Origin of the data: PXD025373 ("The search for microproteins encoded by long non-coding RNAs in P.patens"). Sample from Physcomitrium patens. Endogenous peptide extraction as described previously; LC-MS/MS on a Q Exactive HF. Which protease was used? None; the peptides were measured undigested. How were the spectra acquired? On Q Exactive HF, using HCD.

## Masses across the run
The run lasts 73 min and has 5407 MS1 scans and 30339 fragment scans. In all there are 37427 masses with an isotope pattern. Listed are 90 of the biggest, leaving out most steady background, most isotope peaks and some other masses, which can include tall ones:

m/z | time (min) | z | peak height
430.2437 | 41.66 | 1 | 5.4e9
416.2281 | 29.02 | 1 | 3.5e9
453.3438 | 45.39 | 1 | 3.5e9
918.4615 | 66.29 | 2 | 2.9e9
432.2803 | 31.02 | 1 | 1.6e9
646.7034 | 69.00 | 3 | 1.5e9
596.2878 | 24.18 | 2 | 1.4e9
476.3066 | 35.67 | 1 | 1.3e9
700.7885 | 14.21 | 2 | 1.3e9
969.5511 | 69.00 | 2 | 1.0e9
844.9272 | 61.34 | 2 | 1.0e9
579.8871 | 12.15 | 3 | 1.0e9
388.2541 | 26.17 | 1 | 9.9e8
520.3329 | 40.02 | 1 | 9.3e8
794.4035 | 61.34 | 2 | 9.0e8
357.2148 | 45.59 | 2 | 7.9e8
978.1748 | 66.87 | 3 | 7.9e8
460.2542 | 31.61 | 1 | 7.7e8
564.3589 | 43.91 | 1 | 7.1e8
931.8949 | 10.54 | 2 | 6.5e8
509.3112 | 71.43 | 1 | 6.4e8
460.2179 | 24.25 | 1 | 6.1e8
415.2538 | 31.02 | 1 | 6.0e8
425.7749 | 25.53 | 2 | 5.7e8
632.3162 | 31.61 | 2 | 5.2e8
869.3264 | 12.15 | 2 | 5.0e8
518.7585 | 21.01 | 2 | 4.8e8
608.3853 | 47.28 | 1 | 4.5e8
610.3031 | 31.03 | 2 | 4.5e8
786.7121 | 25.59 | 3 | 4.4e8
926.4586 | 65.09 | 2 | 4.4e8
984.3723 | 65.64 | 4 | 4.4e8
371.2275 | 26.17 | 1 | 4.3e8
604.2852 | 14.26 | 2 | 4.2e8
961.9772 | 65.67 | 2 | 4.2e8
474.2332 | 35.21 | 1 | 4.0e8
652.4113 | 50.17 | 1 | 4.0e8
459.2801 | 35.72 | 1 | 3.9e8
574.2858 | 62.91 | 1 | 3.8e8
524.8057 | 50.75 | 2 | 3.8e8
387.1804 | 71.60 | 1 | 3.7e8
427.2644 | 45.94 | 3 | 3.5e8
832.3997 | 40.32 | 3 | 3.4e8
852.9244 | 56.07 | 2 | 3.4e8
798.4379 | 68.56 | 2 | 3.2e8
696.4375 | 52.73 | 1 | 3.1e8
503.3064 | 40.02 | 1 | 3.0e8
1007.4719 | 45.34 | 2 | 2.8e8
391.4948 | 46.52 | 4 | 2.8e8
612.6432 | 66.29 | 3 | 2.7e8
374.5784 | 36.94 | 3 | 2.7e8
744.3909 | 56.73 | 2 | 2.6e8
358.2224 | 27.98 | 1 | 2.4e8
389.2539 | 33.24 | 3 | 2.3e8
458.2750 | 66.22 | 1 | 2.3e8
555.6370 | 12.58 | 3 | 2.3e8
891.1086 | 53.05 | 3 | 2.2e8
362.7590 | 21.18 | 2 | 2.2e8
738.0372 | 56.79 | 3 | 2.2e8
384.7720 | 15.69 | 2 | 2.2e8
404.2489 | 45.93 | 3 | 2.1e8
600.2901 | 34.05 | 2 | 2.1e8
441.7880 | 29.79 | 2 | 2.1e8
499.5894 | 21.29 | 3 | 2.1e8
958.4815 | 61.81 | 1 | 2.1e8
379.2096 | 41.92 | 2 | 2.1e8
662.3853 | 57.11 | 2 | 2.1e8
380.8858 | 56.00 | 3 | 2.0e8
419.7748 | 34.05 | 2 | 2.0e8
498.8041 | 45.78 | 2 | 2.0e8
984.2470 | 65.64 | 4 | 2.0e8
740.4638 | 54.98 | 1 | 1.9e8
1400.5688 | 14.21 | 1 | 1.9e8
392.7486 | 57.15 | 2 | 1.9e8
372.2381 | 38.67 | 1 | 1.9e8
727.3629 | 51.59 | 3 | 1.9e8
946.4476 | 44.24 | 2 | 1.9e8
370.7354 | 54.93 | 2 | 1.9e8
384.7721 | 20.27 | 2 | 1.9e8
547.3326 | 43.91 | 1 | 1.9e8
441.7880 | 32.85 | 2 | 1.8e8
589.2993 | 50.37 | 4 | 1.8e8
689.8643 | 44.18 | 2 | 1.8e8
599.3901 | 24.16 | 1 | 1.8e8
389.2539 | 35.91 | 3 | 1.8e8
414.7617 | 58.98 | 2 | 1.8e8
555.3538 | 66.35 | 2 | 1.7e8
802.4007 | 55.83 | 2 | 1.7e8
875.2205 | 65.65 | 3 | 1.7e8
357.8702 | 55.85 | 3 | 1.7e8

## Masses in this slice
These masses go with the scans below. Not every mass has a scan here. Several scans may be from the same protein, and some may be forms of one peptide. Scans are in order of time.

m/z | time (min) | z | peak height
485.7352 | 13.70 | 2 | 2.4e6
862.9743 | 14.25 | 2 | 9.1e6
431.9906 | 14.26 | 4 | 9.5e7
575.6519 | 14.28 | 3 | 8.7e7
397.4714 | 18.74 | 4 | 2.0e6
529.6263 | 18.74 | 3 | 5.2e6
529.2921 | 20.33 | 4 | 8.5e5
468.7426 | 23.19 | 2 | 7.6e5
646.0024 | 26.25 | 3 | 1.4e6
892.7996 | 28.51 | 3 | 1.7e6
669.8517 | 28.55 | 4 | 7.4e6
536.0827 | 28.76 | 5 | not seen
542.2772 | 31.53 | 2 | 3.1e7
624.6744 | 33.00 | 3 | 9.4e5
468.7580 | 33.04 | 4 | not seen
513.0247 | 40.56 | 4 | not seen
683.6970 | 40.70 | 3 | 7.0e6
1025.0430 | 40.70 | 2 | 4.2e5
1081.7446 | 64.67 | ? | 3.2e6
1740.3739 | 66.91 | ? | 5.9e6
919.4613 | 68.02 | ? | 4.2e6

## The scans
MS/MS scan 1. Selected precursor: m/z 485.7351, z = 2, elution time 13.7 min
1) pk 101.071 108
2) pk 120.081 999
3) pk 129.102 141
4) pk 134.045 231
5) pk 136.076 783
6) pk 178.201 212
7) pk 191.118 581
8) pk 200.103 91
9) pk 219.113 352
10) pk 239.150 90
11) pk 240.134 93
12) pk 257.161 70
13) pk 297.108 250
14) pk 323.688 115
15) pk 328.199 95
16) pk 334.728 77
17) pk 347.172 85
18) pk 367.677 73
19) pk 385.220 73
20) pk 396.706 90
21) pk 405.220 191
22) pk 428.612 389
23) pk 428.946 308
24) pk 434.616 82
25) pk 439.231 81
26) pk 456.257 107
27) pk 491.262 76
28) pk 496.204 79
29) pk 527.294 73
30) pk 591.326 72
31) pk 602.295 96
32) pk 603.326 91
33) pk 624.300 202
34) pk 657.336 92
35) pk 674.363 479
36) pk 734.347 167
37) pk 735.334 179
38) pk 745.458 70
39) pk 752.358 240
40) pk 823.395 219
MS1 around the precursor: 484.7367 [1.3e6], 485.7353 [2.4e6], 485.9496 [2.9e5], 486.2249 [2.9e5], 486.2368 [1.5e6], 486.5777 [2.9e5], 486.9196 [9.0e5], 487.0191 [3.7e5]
Peptide: FAQKQAYD, 0.99
Identified fragments:
mz,ion
101.071,imm(Q)
120.081,imm(F)
134.045,y1
136.076,imm(Y)
191.118,a2
200.103,int. AQ
219.113,b2
257.161,int. QK
297.108,y2
328.199,int. AQK
347.172,b3
367.677,y6-H2O²⁺
385.220,int. QKQ
456.257,int. AQKQ
491.262,int. KQAY
496.204,y4
603.326,b5
624.300,y5
657.336,b6-NH3
674.363,b6
734.347,y6-H2O
735.334,y6-NH3
752.358,y6
823.395,y7

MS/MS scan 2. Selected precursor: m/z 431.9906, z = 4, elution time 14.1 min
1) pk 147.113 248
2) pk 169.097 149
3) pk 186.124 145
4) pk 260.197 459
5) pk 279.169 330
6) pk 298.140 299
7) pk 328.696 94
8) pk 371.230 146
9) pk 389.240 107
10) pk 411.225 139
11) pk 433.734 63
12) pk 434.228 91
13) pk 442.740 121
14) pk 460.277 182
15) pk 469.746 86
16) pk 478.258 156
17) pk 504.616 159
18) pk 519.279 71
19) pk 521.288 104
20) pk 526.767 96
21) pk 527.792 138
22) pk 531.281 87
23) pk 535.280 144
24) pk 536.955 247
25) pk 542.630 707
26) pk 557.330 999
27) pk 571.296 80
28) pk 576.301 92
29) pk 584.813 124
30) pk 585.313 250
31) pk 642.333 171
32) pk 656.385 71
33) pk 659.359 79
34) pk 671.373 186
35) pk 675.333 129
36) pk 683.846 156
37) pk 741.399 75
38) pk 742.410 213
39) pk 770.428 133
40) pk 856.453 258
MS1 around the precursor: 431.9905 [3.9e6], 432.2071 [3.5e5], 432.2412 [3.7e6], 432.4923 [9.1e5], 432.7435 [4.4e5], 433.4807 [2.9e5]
Peptide: VNNRSIGKNANPAELK, 0.99
Identified fragments:
mz,ion
147.113,y1
169.097,int. PA
186.124,a2
260.197,y2
279.169,y5²⁺
298.140,int. PAE
371.230,y3-H2O
389.240,y3
411.225,int. PAEL
460.277,y4
504.616,y14³⁺
519.279,b10-NH3²⁺
521.288,y10²⁺
527.792,b10²⁺
542.630,y15³⁺
557.330,y5
571.296,b5
576.301,b11-NH3²⁺
584.813,b11²⁺
671.373,y6
741.399,b7
742.410,y7
856.453,y8

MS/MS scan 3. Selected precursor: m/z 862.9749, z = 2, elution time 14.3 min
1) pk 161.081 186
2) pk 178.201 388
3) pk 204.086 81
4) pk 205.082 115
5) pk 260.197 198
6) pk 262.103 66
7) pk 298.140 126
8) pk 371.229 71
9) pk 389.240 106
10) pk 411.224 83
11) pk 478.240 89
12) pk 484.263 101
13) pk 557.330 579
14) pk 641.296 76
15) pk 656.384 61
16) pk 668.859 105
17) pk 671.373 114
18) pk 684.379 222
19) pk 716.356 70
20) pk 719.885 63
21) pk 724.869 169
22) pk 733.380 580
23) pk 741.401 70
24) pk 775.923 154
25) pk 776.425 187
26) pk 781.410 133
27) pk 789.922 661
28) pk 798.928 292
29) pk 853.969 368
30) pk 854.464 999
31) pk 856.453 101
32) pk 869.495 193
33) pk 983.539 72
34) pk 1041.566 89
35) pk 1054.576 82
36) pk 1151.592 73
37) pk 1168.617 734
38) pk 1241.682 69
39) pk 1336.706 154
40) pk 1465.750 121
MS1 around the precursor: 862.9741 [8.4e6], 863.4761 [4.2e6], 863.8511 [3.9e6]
The same neutral mass as scan 2, at another charge and at about the same time. The peaks in common include that scan's b7, y2, y3, y5, y6 and y8.
Peptide: VNNRSIGKNANPAELK, 0.99
Identified fragments:
mz,ion
260.197,y2
298.140,int. PAE
371.229,y3-H2O
389.240,y3
411.224,int. PAEL
484.263,b4
557.330,y5
656.384,a6
668.859,b13²⁺
671.373,y6
684.379,b6
724.869,b14-NH3²⁺
733.380,b14²⁺
741.401,b7
781.410,b15-NH3²⁺
789.922,b15²⁺
853.969,p-H2O²⁺
854.464,p-NH3²⁺
856.453,y8
869.495,b8
983.539,b9
1041.566,y10
1054.576,b10
1151.592,b11-NH3
1168.617,b11
1241.682,y12
1336.706,b13
1465.750,b14

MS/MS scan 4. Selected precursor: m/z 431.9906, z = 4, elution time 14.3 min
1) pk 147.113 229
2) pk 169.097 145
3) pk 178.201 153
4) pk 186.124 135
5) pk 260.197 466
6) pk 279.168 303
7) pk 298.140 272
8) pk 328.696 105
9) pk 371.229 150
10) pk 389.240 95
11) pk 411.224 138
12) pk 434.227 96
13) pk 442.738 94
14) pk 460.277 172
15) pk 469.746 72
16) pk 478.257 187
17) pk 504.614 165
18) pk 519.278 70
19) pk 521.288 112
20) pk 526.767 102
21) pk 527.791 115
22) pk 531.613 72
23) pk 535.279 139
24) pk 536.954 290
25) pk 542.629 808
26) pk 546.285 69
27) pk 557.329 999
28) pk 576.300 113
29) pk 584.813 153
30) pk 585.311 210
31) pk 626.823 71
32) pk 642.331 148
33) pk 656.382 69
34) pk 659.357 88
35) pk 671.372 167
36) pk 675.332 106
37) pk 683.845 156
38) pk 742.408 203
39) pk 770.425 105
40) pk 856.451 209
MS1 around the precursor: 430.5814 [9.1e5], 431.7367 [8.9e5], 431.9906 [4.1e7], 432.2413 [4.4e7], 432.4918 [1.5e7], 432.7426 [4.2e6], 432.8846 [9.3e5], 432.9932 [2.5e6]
The same precursor as scan 2 and at about the same time. The peaks in common include that scan's y5, y5²⁺, y6, y7, y8, y10²⁺, y14³⁺ and y15³⁺.
Peptide: VNNRSIGKNANPAELK, 0.99
Identified fragments:
mz,ion
147.113,y1
169.097,int. PA
186.124,a2
260.197,y2
279.168,y5²⁺
298.140,int. PAE
371.229,y3-H2O
389.240,y3
411.224,int. PAEL
460.277,y4
504.614,y14³⁺
519.278,b10-NH3²⁺
521.288,y10²⁺
527.791,b10²⁺
542.629,y15³⁺
557.329,y5
576.300,b11-NH3²⁺
584.813,b11²⁺
585.311,b11²⁺ isotope
671.372,y6
742.408,y7
856.451,y8

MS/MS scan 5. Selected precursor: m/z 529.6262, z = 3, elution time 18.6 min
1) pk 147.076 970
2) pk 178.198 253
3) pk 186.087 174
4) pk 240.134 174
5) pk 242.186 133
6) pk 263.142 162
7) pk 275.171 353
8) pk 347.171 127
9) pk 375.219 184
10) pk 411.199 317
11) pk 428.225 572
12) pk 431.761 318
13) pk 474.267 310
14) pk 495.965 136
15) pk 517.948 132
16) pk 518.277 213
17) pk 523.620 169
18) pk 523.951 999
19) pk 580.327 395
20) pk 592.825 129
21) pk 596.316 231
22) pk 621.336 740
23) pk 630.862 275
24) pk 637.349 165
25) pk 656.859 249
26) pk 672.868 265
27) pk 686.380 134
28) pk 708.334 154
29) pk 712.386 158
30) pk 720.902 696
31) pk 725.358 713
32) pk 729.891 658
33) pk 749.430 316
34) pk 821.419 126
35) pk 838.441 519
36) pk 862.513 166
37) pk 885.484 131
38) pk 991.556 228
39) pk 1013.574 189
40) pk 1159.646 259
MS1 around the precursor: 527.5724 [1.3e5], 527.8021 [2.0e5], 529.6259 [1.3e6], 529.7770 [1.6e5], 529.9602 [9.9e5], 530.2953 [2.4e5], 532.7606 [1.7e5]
Peptide: KNANPAELKFAQKQ, 0.99
Identified fragments:
mz,ion
147.076,y1
186.087,int. NA
242.186,int. LK
263.142,b5²⁺
275.171,y2
347.171,int. FAQ
375.219,y6²⁺
411.199,b4-NH3
428.225,b4
431.761,y7²⁺
474.267,y4
523.620,p-H2O³⁺
523.951,p-NH3³⁺
580.327,y10²⁺
592.825,b11²⁺
596.316,b6
621.336,y5
637.349,y11²⁺
656.859,b12²⁺
672.868,y12²⁺
708.334,b7-NH3
712.386,b13-NH3²⁺
720.902,b13²⁺
725.358,b7
729.891,y13²⁺
749.430,y6
821.419,b8-NH3
838.441,b8
862.513,y7
991.556,y8
1159.646,y10

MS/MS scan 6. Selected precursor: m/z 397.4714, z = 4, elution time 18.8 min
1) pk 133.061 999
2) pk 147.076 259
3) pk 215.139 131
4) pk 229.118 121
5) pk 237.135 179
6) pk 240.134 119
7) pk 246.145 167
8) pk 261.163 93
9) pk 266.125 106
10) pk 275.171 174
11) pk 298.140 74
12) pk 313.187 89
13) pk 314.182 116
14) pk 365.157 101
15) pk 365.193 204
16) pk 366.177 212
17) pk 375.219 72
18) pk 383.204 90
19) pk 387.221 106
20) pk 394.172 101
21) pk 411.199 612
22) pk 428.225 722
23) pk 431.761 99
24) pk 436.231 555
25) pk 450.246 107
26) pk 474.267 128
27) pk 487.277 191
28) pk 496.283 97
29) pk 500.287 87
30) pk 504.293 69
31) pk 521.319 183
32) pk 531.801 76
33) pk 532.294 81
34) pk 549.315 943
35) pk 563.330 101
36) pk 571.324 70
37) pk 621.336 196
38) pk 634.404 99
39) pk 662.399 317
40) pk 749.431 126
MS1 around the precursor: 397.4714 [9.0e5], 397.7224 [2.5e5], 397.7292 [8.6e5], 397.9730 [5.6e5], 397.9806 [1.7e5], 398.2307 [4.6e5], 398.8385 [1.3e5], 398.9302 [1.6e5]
Same neutral mass as scan 5, at another charge and at about the same time. Recurring here: scan 5's b4, y1, y2, y4, y5, y6, y6²⁺ and y7²⁺.
Peptide: KNANPAELKFAQKQ, 0.99
Identified fragments:
mz,ion
147.076,y1
275.171,y2
298.140,int. PAE
314.182,b3
375.219,y6²⁺
387.221,y10³⁺
411.199,b4-NH3
428.225,b4
431.761,y7²⁺
474.267,y4
487.277,y8-H2O²⁺
496.283,y8²⁺
531.801,y9²⁺
571.324,y10-H2O²⁺
621.336,y5
749.431,y6

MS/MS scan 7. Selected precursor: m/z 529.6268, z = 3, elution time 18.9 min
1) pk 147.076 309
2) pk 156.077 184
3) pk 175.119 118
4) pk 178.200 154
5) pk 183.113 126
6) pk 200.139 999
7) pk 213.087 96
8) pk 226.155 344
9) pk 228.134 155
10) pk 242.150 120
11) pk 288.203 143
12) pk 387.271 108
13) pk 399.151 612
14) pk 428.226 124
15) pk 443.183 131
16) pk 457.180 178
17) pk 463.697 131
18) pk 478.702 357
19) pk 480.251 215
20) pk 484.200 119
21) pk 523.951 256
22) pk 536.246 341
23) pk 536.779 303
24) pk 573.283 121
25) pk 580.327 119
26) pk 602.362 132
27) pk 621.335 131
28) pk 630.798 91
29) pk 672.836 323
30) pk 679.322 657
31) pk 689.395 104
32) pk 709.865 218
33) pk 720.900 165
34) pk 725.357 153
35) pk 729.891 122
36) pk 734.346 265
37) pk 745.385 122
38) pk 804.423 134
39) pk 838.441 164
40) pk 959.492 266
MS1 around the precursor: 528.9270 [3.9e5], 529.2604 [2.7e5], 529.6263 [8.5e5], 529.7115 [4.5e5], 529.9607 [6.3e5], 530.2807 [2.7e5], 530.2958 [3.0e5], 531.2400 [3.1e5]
Same precursor as scan 5 and at about the same time. The peaks in common include that scan's b4, b7, b8, b13²⁺, y1, y5, y10²⁺ and y13²⁺.
Peptide: KNANPAELKFAQKQ, 0.90
Identified fragments:
mz,ion
147.076,y1
428.226,b4
523.951,p-NH3³⁺
580.327,y10²⁺
621.335,y5
720.900,b13²⁺
725.357,b7
729.891,y13²⁺
838.441,b8

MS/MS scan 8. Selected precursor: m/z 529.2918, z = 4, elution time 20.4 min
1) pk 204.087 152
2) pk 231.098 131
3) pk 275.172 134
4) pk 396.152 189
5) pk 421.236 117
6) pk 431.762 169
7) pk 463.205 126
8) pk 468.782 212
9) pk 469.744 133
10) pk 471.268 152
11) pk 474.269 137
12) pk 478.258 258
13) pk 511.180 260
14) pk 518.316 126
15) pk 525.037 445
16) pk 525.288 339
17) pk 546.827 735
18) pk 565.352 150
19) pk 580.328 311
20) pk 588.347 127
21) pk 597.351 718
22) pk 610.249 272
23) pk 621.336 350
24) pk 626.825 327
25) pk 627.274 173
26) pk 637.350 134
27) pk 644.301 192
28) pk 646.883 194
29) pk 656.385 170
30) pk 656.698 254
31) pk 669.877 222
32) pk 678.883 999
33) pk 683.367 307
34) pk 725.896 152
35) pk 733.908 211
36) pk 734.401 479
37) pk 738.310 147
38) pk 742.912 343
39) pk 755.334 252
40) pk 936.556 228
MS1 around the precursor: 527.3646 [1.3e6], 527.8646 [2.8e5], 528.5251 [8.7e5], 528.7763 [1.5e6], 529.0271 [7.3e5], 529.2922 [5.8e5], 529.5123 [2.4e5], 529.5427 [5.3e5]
Compared with scan 5, the neutral mass is about 527.28 Da heavier. The peaks in common include that scan's y2, y4, y5, y7²⁺, y10²⁺ and y11²⁺.
Peptide: NRSIGKNANPAELKFAQKQ, 0.99
Identified fragments:
mz,ion
275.172,y2
421.236,b8²⁺
431.762,y7²⁺
469.744,b9-NH3²⁺
471.268,b4
474.269,y4
478.258,b9²⁺
525.037,p-NH3⁴⁺
525.288,p-NH3⁴⁺ isotope
580.328,y10²⁺
621.336,y5
626.825,b12²⁺
637.350,y11²⁺
656.385,b6
656.698,b18³⁺
683.367,b13²⁺

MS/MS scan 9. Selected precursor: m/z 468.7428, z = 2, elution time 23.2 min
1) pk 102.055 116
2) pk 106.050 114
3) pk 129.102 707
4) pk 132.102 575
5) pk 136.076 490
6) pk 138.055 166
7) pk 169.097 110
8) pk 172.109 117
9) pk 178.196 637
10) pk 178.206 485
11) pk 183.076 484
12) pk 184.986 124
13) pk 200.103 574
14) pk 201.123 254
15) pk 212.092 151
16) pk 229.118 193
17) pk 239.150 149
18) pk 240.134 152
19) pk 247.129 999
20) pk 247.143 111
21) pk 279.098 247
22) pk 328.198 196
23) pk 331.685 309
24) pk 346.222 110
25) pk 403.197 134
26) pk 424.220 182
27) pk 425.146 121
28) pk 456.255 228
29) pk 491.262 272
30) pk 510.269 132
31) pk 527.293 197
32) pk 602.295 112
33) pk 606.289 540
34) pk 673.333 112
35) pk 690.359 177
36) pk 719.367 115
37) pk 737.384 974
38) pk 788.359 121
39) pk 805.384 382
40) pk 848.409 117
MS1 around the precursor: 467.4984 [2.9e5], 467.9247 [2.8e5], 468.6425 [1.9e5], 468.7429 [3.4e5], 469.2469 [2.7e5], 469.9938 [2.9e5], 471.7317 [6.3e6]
Peptide: AQKQAYDL, 0.95
Identified fragments:
mz,ion
132.102,y1
136.076,imm(Y)
172.109,a2
183.076,b2-NH3
200.103,b2
229.118,y2-H2O
247.129,y2
279.098,int. YD
328.198,b3
403.197,b7²⁺
424.220,y7-H2O²⁺
456.255,b4
491.262,int. KQAY
510.269,b5-NH3
527.293,b5
673.333,b6-NH3
690.359,b6
719.367,y6-H2O
737.384,y6
788.359,b7-NH3
805.384,b7
848.409,y7-NH3

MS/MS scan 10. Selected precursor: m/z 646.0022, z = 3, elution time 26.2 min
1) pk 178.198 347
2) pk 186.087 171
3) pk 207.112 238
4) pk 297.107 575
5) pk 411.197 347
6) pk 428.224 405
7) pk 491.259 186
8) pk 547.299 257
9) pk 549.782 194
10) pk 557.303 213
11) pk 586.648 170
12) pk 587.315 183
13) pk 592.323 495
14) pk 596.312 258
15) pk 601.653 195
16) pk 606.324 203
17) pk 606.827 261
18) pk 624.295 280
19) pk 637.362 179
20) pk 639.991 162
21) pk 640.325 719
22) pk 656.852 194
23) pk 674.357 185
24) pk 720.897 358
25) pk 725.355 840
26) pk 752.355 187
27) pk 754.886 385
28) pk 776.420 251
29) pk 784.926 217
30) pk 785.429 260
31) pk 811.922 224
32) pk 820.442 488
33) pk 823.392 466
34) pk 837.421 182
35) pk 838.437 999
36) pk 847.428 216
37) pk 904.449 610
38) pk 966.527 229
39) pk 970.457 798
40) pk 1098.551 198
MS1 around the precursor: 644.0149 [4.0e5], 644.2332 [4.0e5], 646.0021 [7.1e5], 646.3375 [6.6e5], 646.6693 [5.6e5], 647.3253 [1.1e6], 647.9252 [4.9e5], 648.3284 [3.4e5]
Against scan 7, the neutral mass is about 349.13 Da heavier. Recurring here: that scan's b4, b7, b8 and b13²⁺. Moved by the same mass, divided by the ion's charge: scan 7's y5 to 970.457 (y8 here), y10²⁺ to 754.886 (y13²⁺ here), y13²⁺ to 904.449 (y16²⁺ here).
Peptide: KNANPAELKFAQKQAYD, 0.99
Identified fragments:
mz,ion
186.087,int. NA
297.107,y2
411.197,b4-NH3
428.224,b4
491.259,int. KQAY
549.782,y9²⁺
557.303,b10²⁺
596.312,b6
606.324,y10²⁺
606.827,y10²⁺ isotope
624.295,y5
639.991,p-H2O³⁺
640.325,p-NH3³⁺
656.852,b12²⁺
720.897,b13²⁺
725.355,b7
752.355,y6
754.886,y13²⁺
776.420,b14-NH3²⁺
784.926,b14²⁺
785.429,b14²⁺ isotope
820.442,b15²⁺
823.392,y7
838.437,b8
847.428,y15²⁺
904.449,y16²⁺
966.527,b9
970.457,y8
1098.551,y9

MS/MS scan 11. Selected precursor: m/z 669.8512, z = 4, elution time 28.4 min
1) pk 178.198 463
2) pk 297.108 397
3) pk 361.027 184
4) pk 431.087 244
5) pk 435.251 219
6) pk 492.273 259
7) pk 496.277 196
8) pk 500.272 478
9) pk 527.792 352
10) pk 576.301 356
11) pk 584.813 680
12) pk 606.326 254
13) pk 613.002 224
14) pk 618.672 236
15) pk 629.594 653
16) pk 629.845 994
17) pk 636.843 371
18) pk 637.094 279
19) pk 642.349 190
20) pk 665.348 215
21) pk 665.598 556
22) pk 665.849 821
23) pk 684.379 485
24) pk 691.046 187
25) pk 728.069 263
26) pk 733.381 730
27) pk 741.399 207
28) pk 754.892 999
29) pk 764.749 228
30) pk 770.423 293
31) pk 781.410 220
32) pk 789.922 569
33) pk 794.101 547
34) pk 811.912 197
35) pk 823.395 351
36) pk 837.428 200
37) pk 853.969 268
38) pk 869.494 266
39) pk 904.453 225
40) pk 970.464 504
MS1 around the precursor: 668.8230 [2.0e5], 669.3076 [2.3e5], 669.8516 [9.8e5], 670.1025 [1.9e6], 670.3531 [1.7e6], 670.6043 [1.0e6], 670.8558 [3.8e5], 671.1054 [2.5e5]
Against scan 10, the neutral mass is about 740.39 Da heavier. Shared peaks include scan 10's y2, y7, y8, y10²⁺, y13²⁺ and y16²⁺.
Peptide: VNNRSIGKNANPAELKFAQKQAYD, 0.99
Identified fragments:
mz,ion
297.108,y2
435.251,b8²⁺
492.273,b9²⁺
527.792,b10²⁺
576.301,b11-NH3²⁺
584.813,b11²⁺
606.326,y10²⁺
618.672,b17³⁺
642.349,b18³⁺
665.348,p-H2O⁴⁺
665.598,p-NH3⁴⁺
665.849,p-NH3⁴⁺ isotope
684.379,b6
733.381,b14²⁺
741.399,b7
754.892,y13²⁺
770.423,b21³⁺
781.410,b15-NH3²⁺
789.922,b15²⁺
794.101,b22³⁺
811.912,y14²⁺
823.395,y7
853.969,b16²⁺
869.494,b8
904.453,y16²⁺
970.464,y8

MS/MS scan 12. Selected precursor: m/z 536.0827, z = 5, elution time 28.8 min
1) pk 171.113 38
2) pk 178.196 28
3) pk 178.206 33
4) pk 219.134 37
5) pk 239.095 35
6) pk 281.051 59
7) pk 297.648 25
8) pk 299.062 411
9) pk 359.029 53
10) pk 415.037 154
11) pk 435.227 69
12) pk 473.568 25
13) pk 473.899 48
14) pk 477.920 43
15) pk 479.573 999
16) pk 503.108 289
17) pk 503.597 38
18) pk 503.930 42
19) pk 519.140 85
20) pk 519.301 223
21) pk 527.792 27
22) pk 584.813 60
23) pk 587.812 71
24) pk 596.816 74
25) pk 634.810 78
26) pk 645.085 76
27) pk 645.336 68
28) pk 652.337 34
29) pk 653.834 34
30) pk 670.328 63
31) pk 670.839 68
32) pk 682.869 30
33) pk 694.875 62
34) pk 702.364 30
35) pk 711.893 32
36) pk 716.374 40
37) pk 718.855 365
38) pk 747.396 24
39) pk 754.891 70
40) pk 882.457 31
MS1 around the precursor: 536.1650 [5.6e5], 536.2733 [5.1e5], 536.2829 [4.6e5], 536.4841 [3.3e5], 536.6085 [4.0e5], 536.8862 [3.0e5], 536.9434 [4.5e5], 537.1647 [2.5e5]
Same neutral mass as scan 11, in a different charge state and at about the same time. The peaks in common include scan 11's b10²⁺, b11²⁺ and y13²⁺.
Peptide: VNNRSIGKNANPAELKFAQKQAYD, 0.60; alternatively anything else, 0.40
Identified fragments:
mz,ion
503.597,y13³⁺
503.930,y13³⁺ isotope
527.792,b10²⁺
584.813,b11²⁺
754.891,y13²⁺

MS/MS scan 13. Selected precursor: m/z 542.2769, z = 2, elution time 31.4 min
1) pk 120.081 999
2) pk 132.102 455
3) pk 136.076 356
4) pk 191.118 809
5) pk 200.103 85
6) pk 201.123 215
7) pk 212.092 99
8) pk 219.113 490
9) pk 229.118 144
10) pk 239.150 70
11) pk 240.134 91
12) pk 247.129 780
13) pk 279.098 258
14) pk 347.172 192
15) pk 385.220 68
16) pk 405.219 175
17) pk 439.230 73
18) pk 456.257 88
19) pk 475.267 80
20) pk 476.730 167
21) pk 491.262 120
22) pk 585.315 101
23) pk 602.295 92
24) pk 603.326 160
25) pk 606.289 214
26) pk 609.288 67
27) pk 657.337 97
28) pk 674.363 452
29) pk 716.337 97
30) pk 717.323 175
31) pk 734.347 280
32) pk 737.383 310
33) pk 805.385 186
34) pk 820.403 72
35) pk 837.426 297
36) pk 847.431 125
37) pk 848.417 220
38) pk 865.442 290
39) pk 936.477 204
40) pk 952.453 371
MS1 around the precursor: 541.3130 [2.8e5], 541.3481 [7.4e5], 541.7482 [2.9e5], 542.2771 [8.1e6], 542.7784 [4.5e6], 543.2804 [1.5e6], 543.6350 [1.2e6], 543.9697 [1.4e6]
Compared with scan 1, the neutral mass is about 113.08 Da heavier. Shared peaks include scan 1's b2, b3, b5 and b6. Moved by the same mass: that scan's y1 to 247.129 (y2 here), y4 to 609.288 (y5 here), y5 to 737.383 (y6 here), y6 to 865.442 (y7 here), y7 to 936.477 (y8 here).
Peptide: FAQKQAYDL, 0.99
Identified fragments:
mz,ion
120.081,imm(F)
132.102,y1
136.076,imm(Y)
191.118,a2
200.103,int. AQ
219.113,b2
229.118,y2-H2O
247.129,y2
279.098,int. YD
347.172,b3
385.220,int. QKQ
456.257,int. AQKQ
475.267,b4
476.730,b8²⁺
491.262,int. KQAY
585.315,b5-H2O
603.326,b5
609.288,y5
657.337,b6-NH3
674.363,b6
737.383,y6
820.403,b7-NH3
837.426,b7
847.431,y7-H2O
848.417,y7-NH3
865.442,y7
936.477,y8
952.453,b8

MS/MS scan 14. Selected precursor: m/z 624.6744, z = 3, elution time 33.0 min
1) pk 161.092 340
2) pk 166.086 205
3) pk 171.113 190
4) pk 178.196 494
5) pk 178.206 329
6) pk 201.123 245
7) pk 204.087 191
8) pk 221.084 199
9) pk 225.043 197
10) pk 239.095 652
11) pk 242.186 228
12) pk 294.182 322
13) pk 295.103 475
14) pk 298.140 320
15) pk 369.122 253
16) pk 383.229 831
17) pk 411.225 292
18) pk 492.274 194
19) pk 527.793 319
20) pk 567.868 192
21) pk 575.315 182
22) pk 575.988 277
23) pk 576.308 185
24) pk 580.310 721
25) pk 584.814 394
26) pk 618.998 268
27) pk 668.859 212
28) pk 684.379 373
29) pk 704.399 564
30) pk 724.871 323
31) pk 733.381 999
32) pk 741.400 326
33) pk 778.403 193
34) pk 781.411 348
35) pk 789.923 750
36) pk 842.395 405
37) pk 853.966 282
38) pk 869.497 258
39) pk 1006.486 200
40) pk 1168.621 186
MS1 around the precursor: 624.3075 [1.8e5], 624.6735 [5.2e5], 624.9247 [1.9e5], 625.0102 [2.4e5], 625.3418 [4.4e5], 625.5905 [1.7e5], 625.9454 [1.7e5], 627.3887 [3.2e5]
Compared with scan 3, this peptide measures about 147.07 Da heavier. Recurring here: that scan's b6, b7, b8, b11, b13²⁺, b14²⁺ and b15²⁺. Shifted by that mass: scan 3's y5 to 704.399 (y6 here).
Peptide: VNNRSIGKNANPAELKF, 0.99
Identified fragments:
mz,ion
166.086,y1
171.113,int. IG
201.123,int. SI
242.186,int. LK
294.182,y2
298.140,int. PAE
411.225,int. PAEL
492.274,b9²⁺
527.793,b10²⁺
584.814,b11²⁺
618.998,p-NH3³⁺
668.859,b13²⁺
684.379,b6
704.399,y6
724.871,b14-NH3²⁺
733.381,b14²⁺
741.400,b7
781.411,b15-NH3²⁺
789.923,b15²⁺
853.966,b16²⁺
869.497,b8
1168.621,b11

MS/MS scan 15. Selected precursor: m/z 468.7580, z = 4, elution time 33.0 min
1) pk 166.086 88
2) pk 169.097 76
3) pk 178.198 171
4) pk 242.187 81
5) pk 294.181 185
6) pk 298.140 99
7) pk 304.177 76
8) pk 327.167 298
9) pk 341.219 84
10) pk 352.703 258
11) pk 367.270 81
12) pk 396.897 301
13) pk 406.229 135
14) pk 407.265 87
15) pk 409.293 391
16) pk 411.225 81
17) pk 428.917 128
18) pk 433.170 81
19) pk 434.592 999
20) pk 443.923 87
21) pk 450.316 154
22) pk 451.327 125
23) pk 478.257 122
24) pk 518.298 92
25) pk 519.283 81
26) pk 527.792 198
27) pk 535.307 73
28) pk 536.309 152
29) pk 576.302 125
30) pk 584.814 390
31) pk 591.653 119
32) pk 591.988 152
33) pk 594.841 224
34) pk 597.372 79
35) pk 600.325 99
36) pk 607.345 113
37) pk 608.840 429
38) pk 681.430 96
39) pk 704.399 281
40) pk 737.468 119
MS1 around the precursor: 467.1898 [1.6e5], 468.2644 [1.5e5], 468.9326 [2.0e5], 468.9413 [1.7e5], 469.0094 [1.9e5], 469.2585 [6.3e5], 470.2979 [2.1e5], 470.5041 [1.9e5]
Same neutral mass as scan 14, at another charge and at about the same time. Recurring here: that scan's b10²⁺, b11²⁺, y1, y2 and y6.
Peptide: VNNRSIGKNANPAELKF, 0.99
Identified fragments:
mz,ion
166.086,y1
294.181,y2
298.140,int. PAE
304.177,y5²⁺
352.703,y6²⁺
407.265,y3
411.225,int. PAEL
518.298,y4-H2O
519.283,y4-NH3
527.792,b10²⁺
536.309,y4
576.302,b11-NH3²⁺
584.814,b11²⁺
591.653,y16³⁺
591.988,y16³⁺ isotope
607.345,y5
704.399,y6

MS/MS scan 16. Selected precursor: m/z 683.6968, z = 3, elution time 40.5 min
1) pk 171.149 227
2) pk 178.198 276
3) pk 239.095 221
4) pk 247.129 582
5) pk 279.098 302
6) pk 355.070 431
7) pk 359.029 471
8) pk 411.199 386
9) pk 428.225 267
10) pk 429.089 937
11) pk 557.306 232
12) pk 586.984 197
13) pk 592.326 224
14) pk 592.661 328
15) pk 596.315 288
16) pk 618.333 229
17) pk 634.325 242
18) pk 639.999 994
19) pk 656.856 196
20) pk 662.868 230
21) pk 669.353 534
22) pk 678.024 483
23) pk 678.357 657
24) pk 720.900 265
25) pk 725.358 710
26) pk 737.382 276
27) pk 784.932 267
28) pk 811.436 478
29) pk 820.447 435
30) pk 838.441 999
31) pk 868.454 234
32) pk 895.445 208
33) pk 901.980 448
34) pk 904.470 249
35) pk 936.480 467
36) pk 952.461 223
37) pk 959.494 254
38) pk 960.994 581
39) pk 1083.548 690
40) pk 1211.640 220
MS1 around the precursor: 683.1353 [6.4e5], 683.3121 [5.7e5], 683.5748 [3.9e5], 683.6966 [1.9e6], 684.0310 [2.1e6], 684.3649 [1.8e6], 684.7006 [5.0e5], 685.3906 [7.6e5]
Relative to scan 10, the neutral mass is about 113.08 Da heavier. Shared peaks include that scan's b6, b7, b8, b10²⁺, b12²⁺, b13²⁺, b14²⁺ and b15²⁺. Shifted by that mass, divided by the ion's charge: that scan's y5 to 737.382 (y6 here), y7 to 936.480 (y8 here), y8 to 1083.548 (y9 here), y9 to 1211.640 (y10 here), y10²⁺ to 662.868 (y11²⁺ here).
Peptide: KNANPAELKFAQKQAYDL, 0.99
Identified fragments:
mz,ion
247.129,y2
279.098,int. YD
411.199,b4-NH3
428.225,b4
557.306,b10²⁺
596.315,b6
656.856,b12²⁺
662.868,y11²⁺
678.024,p-NH3³⁺
678.357,p-NH3³⁺ isotope
720.900,b13²⁺
725.358,b7
737.382,y6
784.932,b14²⁺
811.436,y14²⁺
820.447,b15²⁺
838.441,b8
868.454,y15²⁺
901.980,b16²⁺
936.480,y8
959.494,b17²⁺
960.994,y17²⁺
1083.548,y9
1211.640,y10

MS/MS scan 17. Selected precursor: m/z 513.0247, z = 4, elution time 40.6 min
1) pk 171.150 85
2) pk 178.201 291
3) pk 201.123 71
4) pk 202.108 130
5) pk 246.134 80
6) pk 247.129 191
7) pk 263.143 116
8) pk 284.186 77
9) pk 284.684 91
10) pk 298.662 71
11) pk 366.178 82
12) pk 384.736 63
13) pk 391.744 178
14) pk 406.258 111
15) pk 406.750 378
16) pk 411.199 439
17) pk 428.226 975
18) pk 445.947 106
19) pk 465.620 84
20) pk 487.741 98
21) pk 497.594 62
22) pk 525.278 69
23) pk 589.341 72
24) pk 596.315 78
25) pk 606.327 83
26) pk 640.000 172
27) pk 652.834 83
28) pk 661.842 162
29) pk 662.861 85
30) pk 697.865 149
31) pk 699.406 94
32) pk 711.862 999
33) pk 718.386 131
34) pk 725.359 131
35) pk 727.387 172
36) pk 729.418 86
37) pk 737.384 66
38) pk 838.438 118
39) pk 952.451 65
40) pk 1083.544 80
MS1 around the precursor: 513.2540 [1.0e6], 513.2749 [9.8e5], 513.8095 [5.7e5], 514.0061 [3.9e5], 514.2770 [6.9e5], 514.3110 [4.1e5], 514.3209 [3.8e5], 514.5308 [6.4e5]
The same neutral mass as scan 16, at another charge and at about the same time. Shared peaks include that scan's b4, b6, b7, b8, y2, y6, y9 and y11²⁺.
Peptide: KNANPAELKFAQKQAYDL, 0.99
Identified fragments:
mz,ion
247.129,y2
263.143,b5²⁺
298.662,b6²⁺
411.199,b4-NH3
428.226,b4
525.278,b5
596.315,b6
606.327,y10²⁺
640.000,b17³⁺
662.861,y11²⁺
718.386,y12-H2O²⁺
725.359,b7
727.387,y12²⁺
737.384,y6
838.438,b8
1083.544,y9

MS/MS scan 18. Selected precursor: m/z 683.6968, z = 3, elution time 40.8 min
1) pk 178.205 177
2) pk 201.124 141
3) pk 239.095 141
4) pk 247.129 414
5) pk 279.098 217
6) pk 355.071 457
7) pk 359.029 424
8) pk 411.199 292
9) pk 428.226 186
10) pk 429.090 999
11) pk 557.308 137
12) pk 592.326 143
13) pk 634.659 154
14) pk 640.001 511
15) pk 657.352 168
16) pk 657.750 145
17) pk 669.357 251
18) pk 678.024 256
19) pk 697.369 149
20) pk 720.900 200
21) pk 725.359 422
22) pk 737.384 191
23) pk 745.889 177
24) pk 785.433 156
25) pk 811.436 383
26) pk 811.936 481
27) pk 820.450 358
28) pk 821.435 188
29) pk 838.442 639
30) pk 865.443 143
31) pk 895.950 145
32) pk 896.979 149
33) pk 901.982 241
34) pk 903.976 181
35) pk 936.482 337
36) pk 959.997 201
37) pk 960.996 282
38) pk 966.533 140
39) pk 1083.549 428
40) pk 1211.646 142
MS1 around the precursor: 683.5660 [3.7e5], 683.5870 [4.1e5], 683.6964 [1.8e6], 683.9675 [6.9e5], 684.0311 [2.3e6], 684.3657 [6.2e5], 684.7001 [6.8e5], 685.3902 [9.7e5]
Same precursor as scan 16 and at about the same time. The peaks in common include scan 16's b16²⁺, y2, y6, y8, y9, y10, y14²⁺ and y17²⁺.
Peptide: KNANPAELKFAQKQAYDL, 0.99
Identified fragments:
mz,ion
247.129,y2
279.098,int. YD
411.199,b4-NH3
428.226,b4
557.308,b10²⁺
678.024,p-NH3³⁺
720.900,b13²⁺
725.359,b7
737.384,y6
811.436,y14²⁺
811.936,b15-NH3²⁺
820.450,b15²⁺
838.442,b8
865.443,y7
901.982,b16²⁺
903.976,y16²⁺
936.482,y8
960.996,y17²⁺
966.533,b9
1083.549,y9
1211.646,y10

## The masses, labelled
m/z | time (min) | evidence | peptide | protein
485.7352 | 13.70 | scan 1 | FAQKQAYD | Photosystem I reaction center subunit II, chloroplastic (A0A2K1KTI1)
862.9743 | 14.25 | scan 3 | VNNRSIGKNANPAELK | Photosystem I reaction center subunit II, chloroplastic (A0A2K1KTI1)
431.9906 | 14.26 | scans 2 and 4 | VNNRSIGKNANPAELK | Photosystem I reaction center subunit II, chloroplastic (A0A2K1KTI1)
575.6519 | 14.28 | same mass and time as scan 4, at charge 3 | VNNRSIGKNANPAELK | Photosystem I reaction center subunit II, chloroplastic (A0A2K1KTI1)
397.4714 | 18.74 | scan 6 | KNANPAELKFAQKQ | Photosystem I reaction center subunit II, chloroplastic (A0A2K1KTI1)
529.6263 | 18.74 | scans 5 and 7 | KNANPAELKFAQKQ | Photosystem I reaction center subunit II, chloroplastic (A0A2K1KTI1)
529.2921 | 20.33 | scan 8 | NRSIGKNANPAELKFAQKQ | Photosystem I reaction center subunit II, chloroplastic (A0A2K1KTI1)
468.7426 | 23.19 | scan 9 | AQKQAYDL | Photosystem I reaction center subunit II, chloroplastic (A0A2K1KTI1)
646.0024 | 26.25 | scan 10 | KNANPAELKFAQKQAYD | Photosystem I reaction center subunit II, chloroplastic (A0A2K1KTI1)
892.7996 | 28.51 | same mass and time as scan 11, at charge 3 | VNNRSIGKNANPAELKFAQKQAYD | Photosystem I reaction center subunit II, chloroplastic (A0A2K1KTI1)
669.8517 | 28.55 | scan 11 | VNNRSIGKNANPAELKFAQKQAYD | Photosystem I reaction center subunit II, chloroplastic (A0A2K1KTI1)
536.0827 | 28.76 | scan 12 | VNNRSIGKNANPAELKFAQKQAYD (uncertain) | Photosystem I reaction center subunit II, chloroplastic (A0A2K1KTI1), if the peptide is right
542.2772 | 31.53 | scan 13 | FAQKQAYDL | Photosystem I reaction center subunit II, chloroplastic (A0A2K1KTI1)
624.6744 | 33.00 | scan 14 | VNNRSIGKNANPAELKF | Photosystem I reaction center subunit II, chloroplastic (A0A2K1KTI1)
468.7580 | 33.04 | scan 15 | VNNRSIGKNANPAELKF | Photosystem I reaction center subunit II, chloroplastic (A0A2K1KTI1)
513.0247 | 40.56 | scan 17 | KNANPAELKFAQKQAYDL | Photosystem I reaction center subunit II, chloroplastic (A0A2K1KTI1)
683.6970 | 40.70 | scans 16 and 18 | KNANPAELKFAQKQAYDL | Photosystem I reaction center subunit II, chloroplastic (A0A2K1KTI1)
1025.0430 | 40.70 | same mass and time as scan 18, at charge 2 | KNANPAELKFAQKQAYDL | Photosystem I reaction center subunit II, chloroplastic (A0A2K1KTI1)
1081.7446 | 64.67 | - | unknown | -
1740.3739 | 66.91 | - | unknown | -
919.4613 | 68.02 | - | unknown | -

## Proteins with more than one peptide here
- Scans 1, 2, 3, 4, 5, 6, 7, 8, 9, 10, 11, 13, 14, 15, 16, 17 and 18: 10 peptides of Photosystem I reaction center subunit II, chloroplastic (LOC112280092, A0A2K1KTI1). These scans cover residues 193-217 of its 217 residues. Scan 12 may belong here too.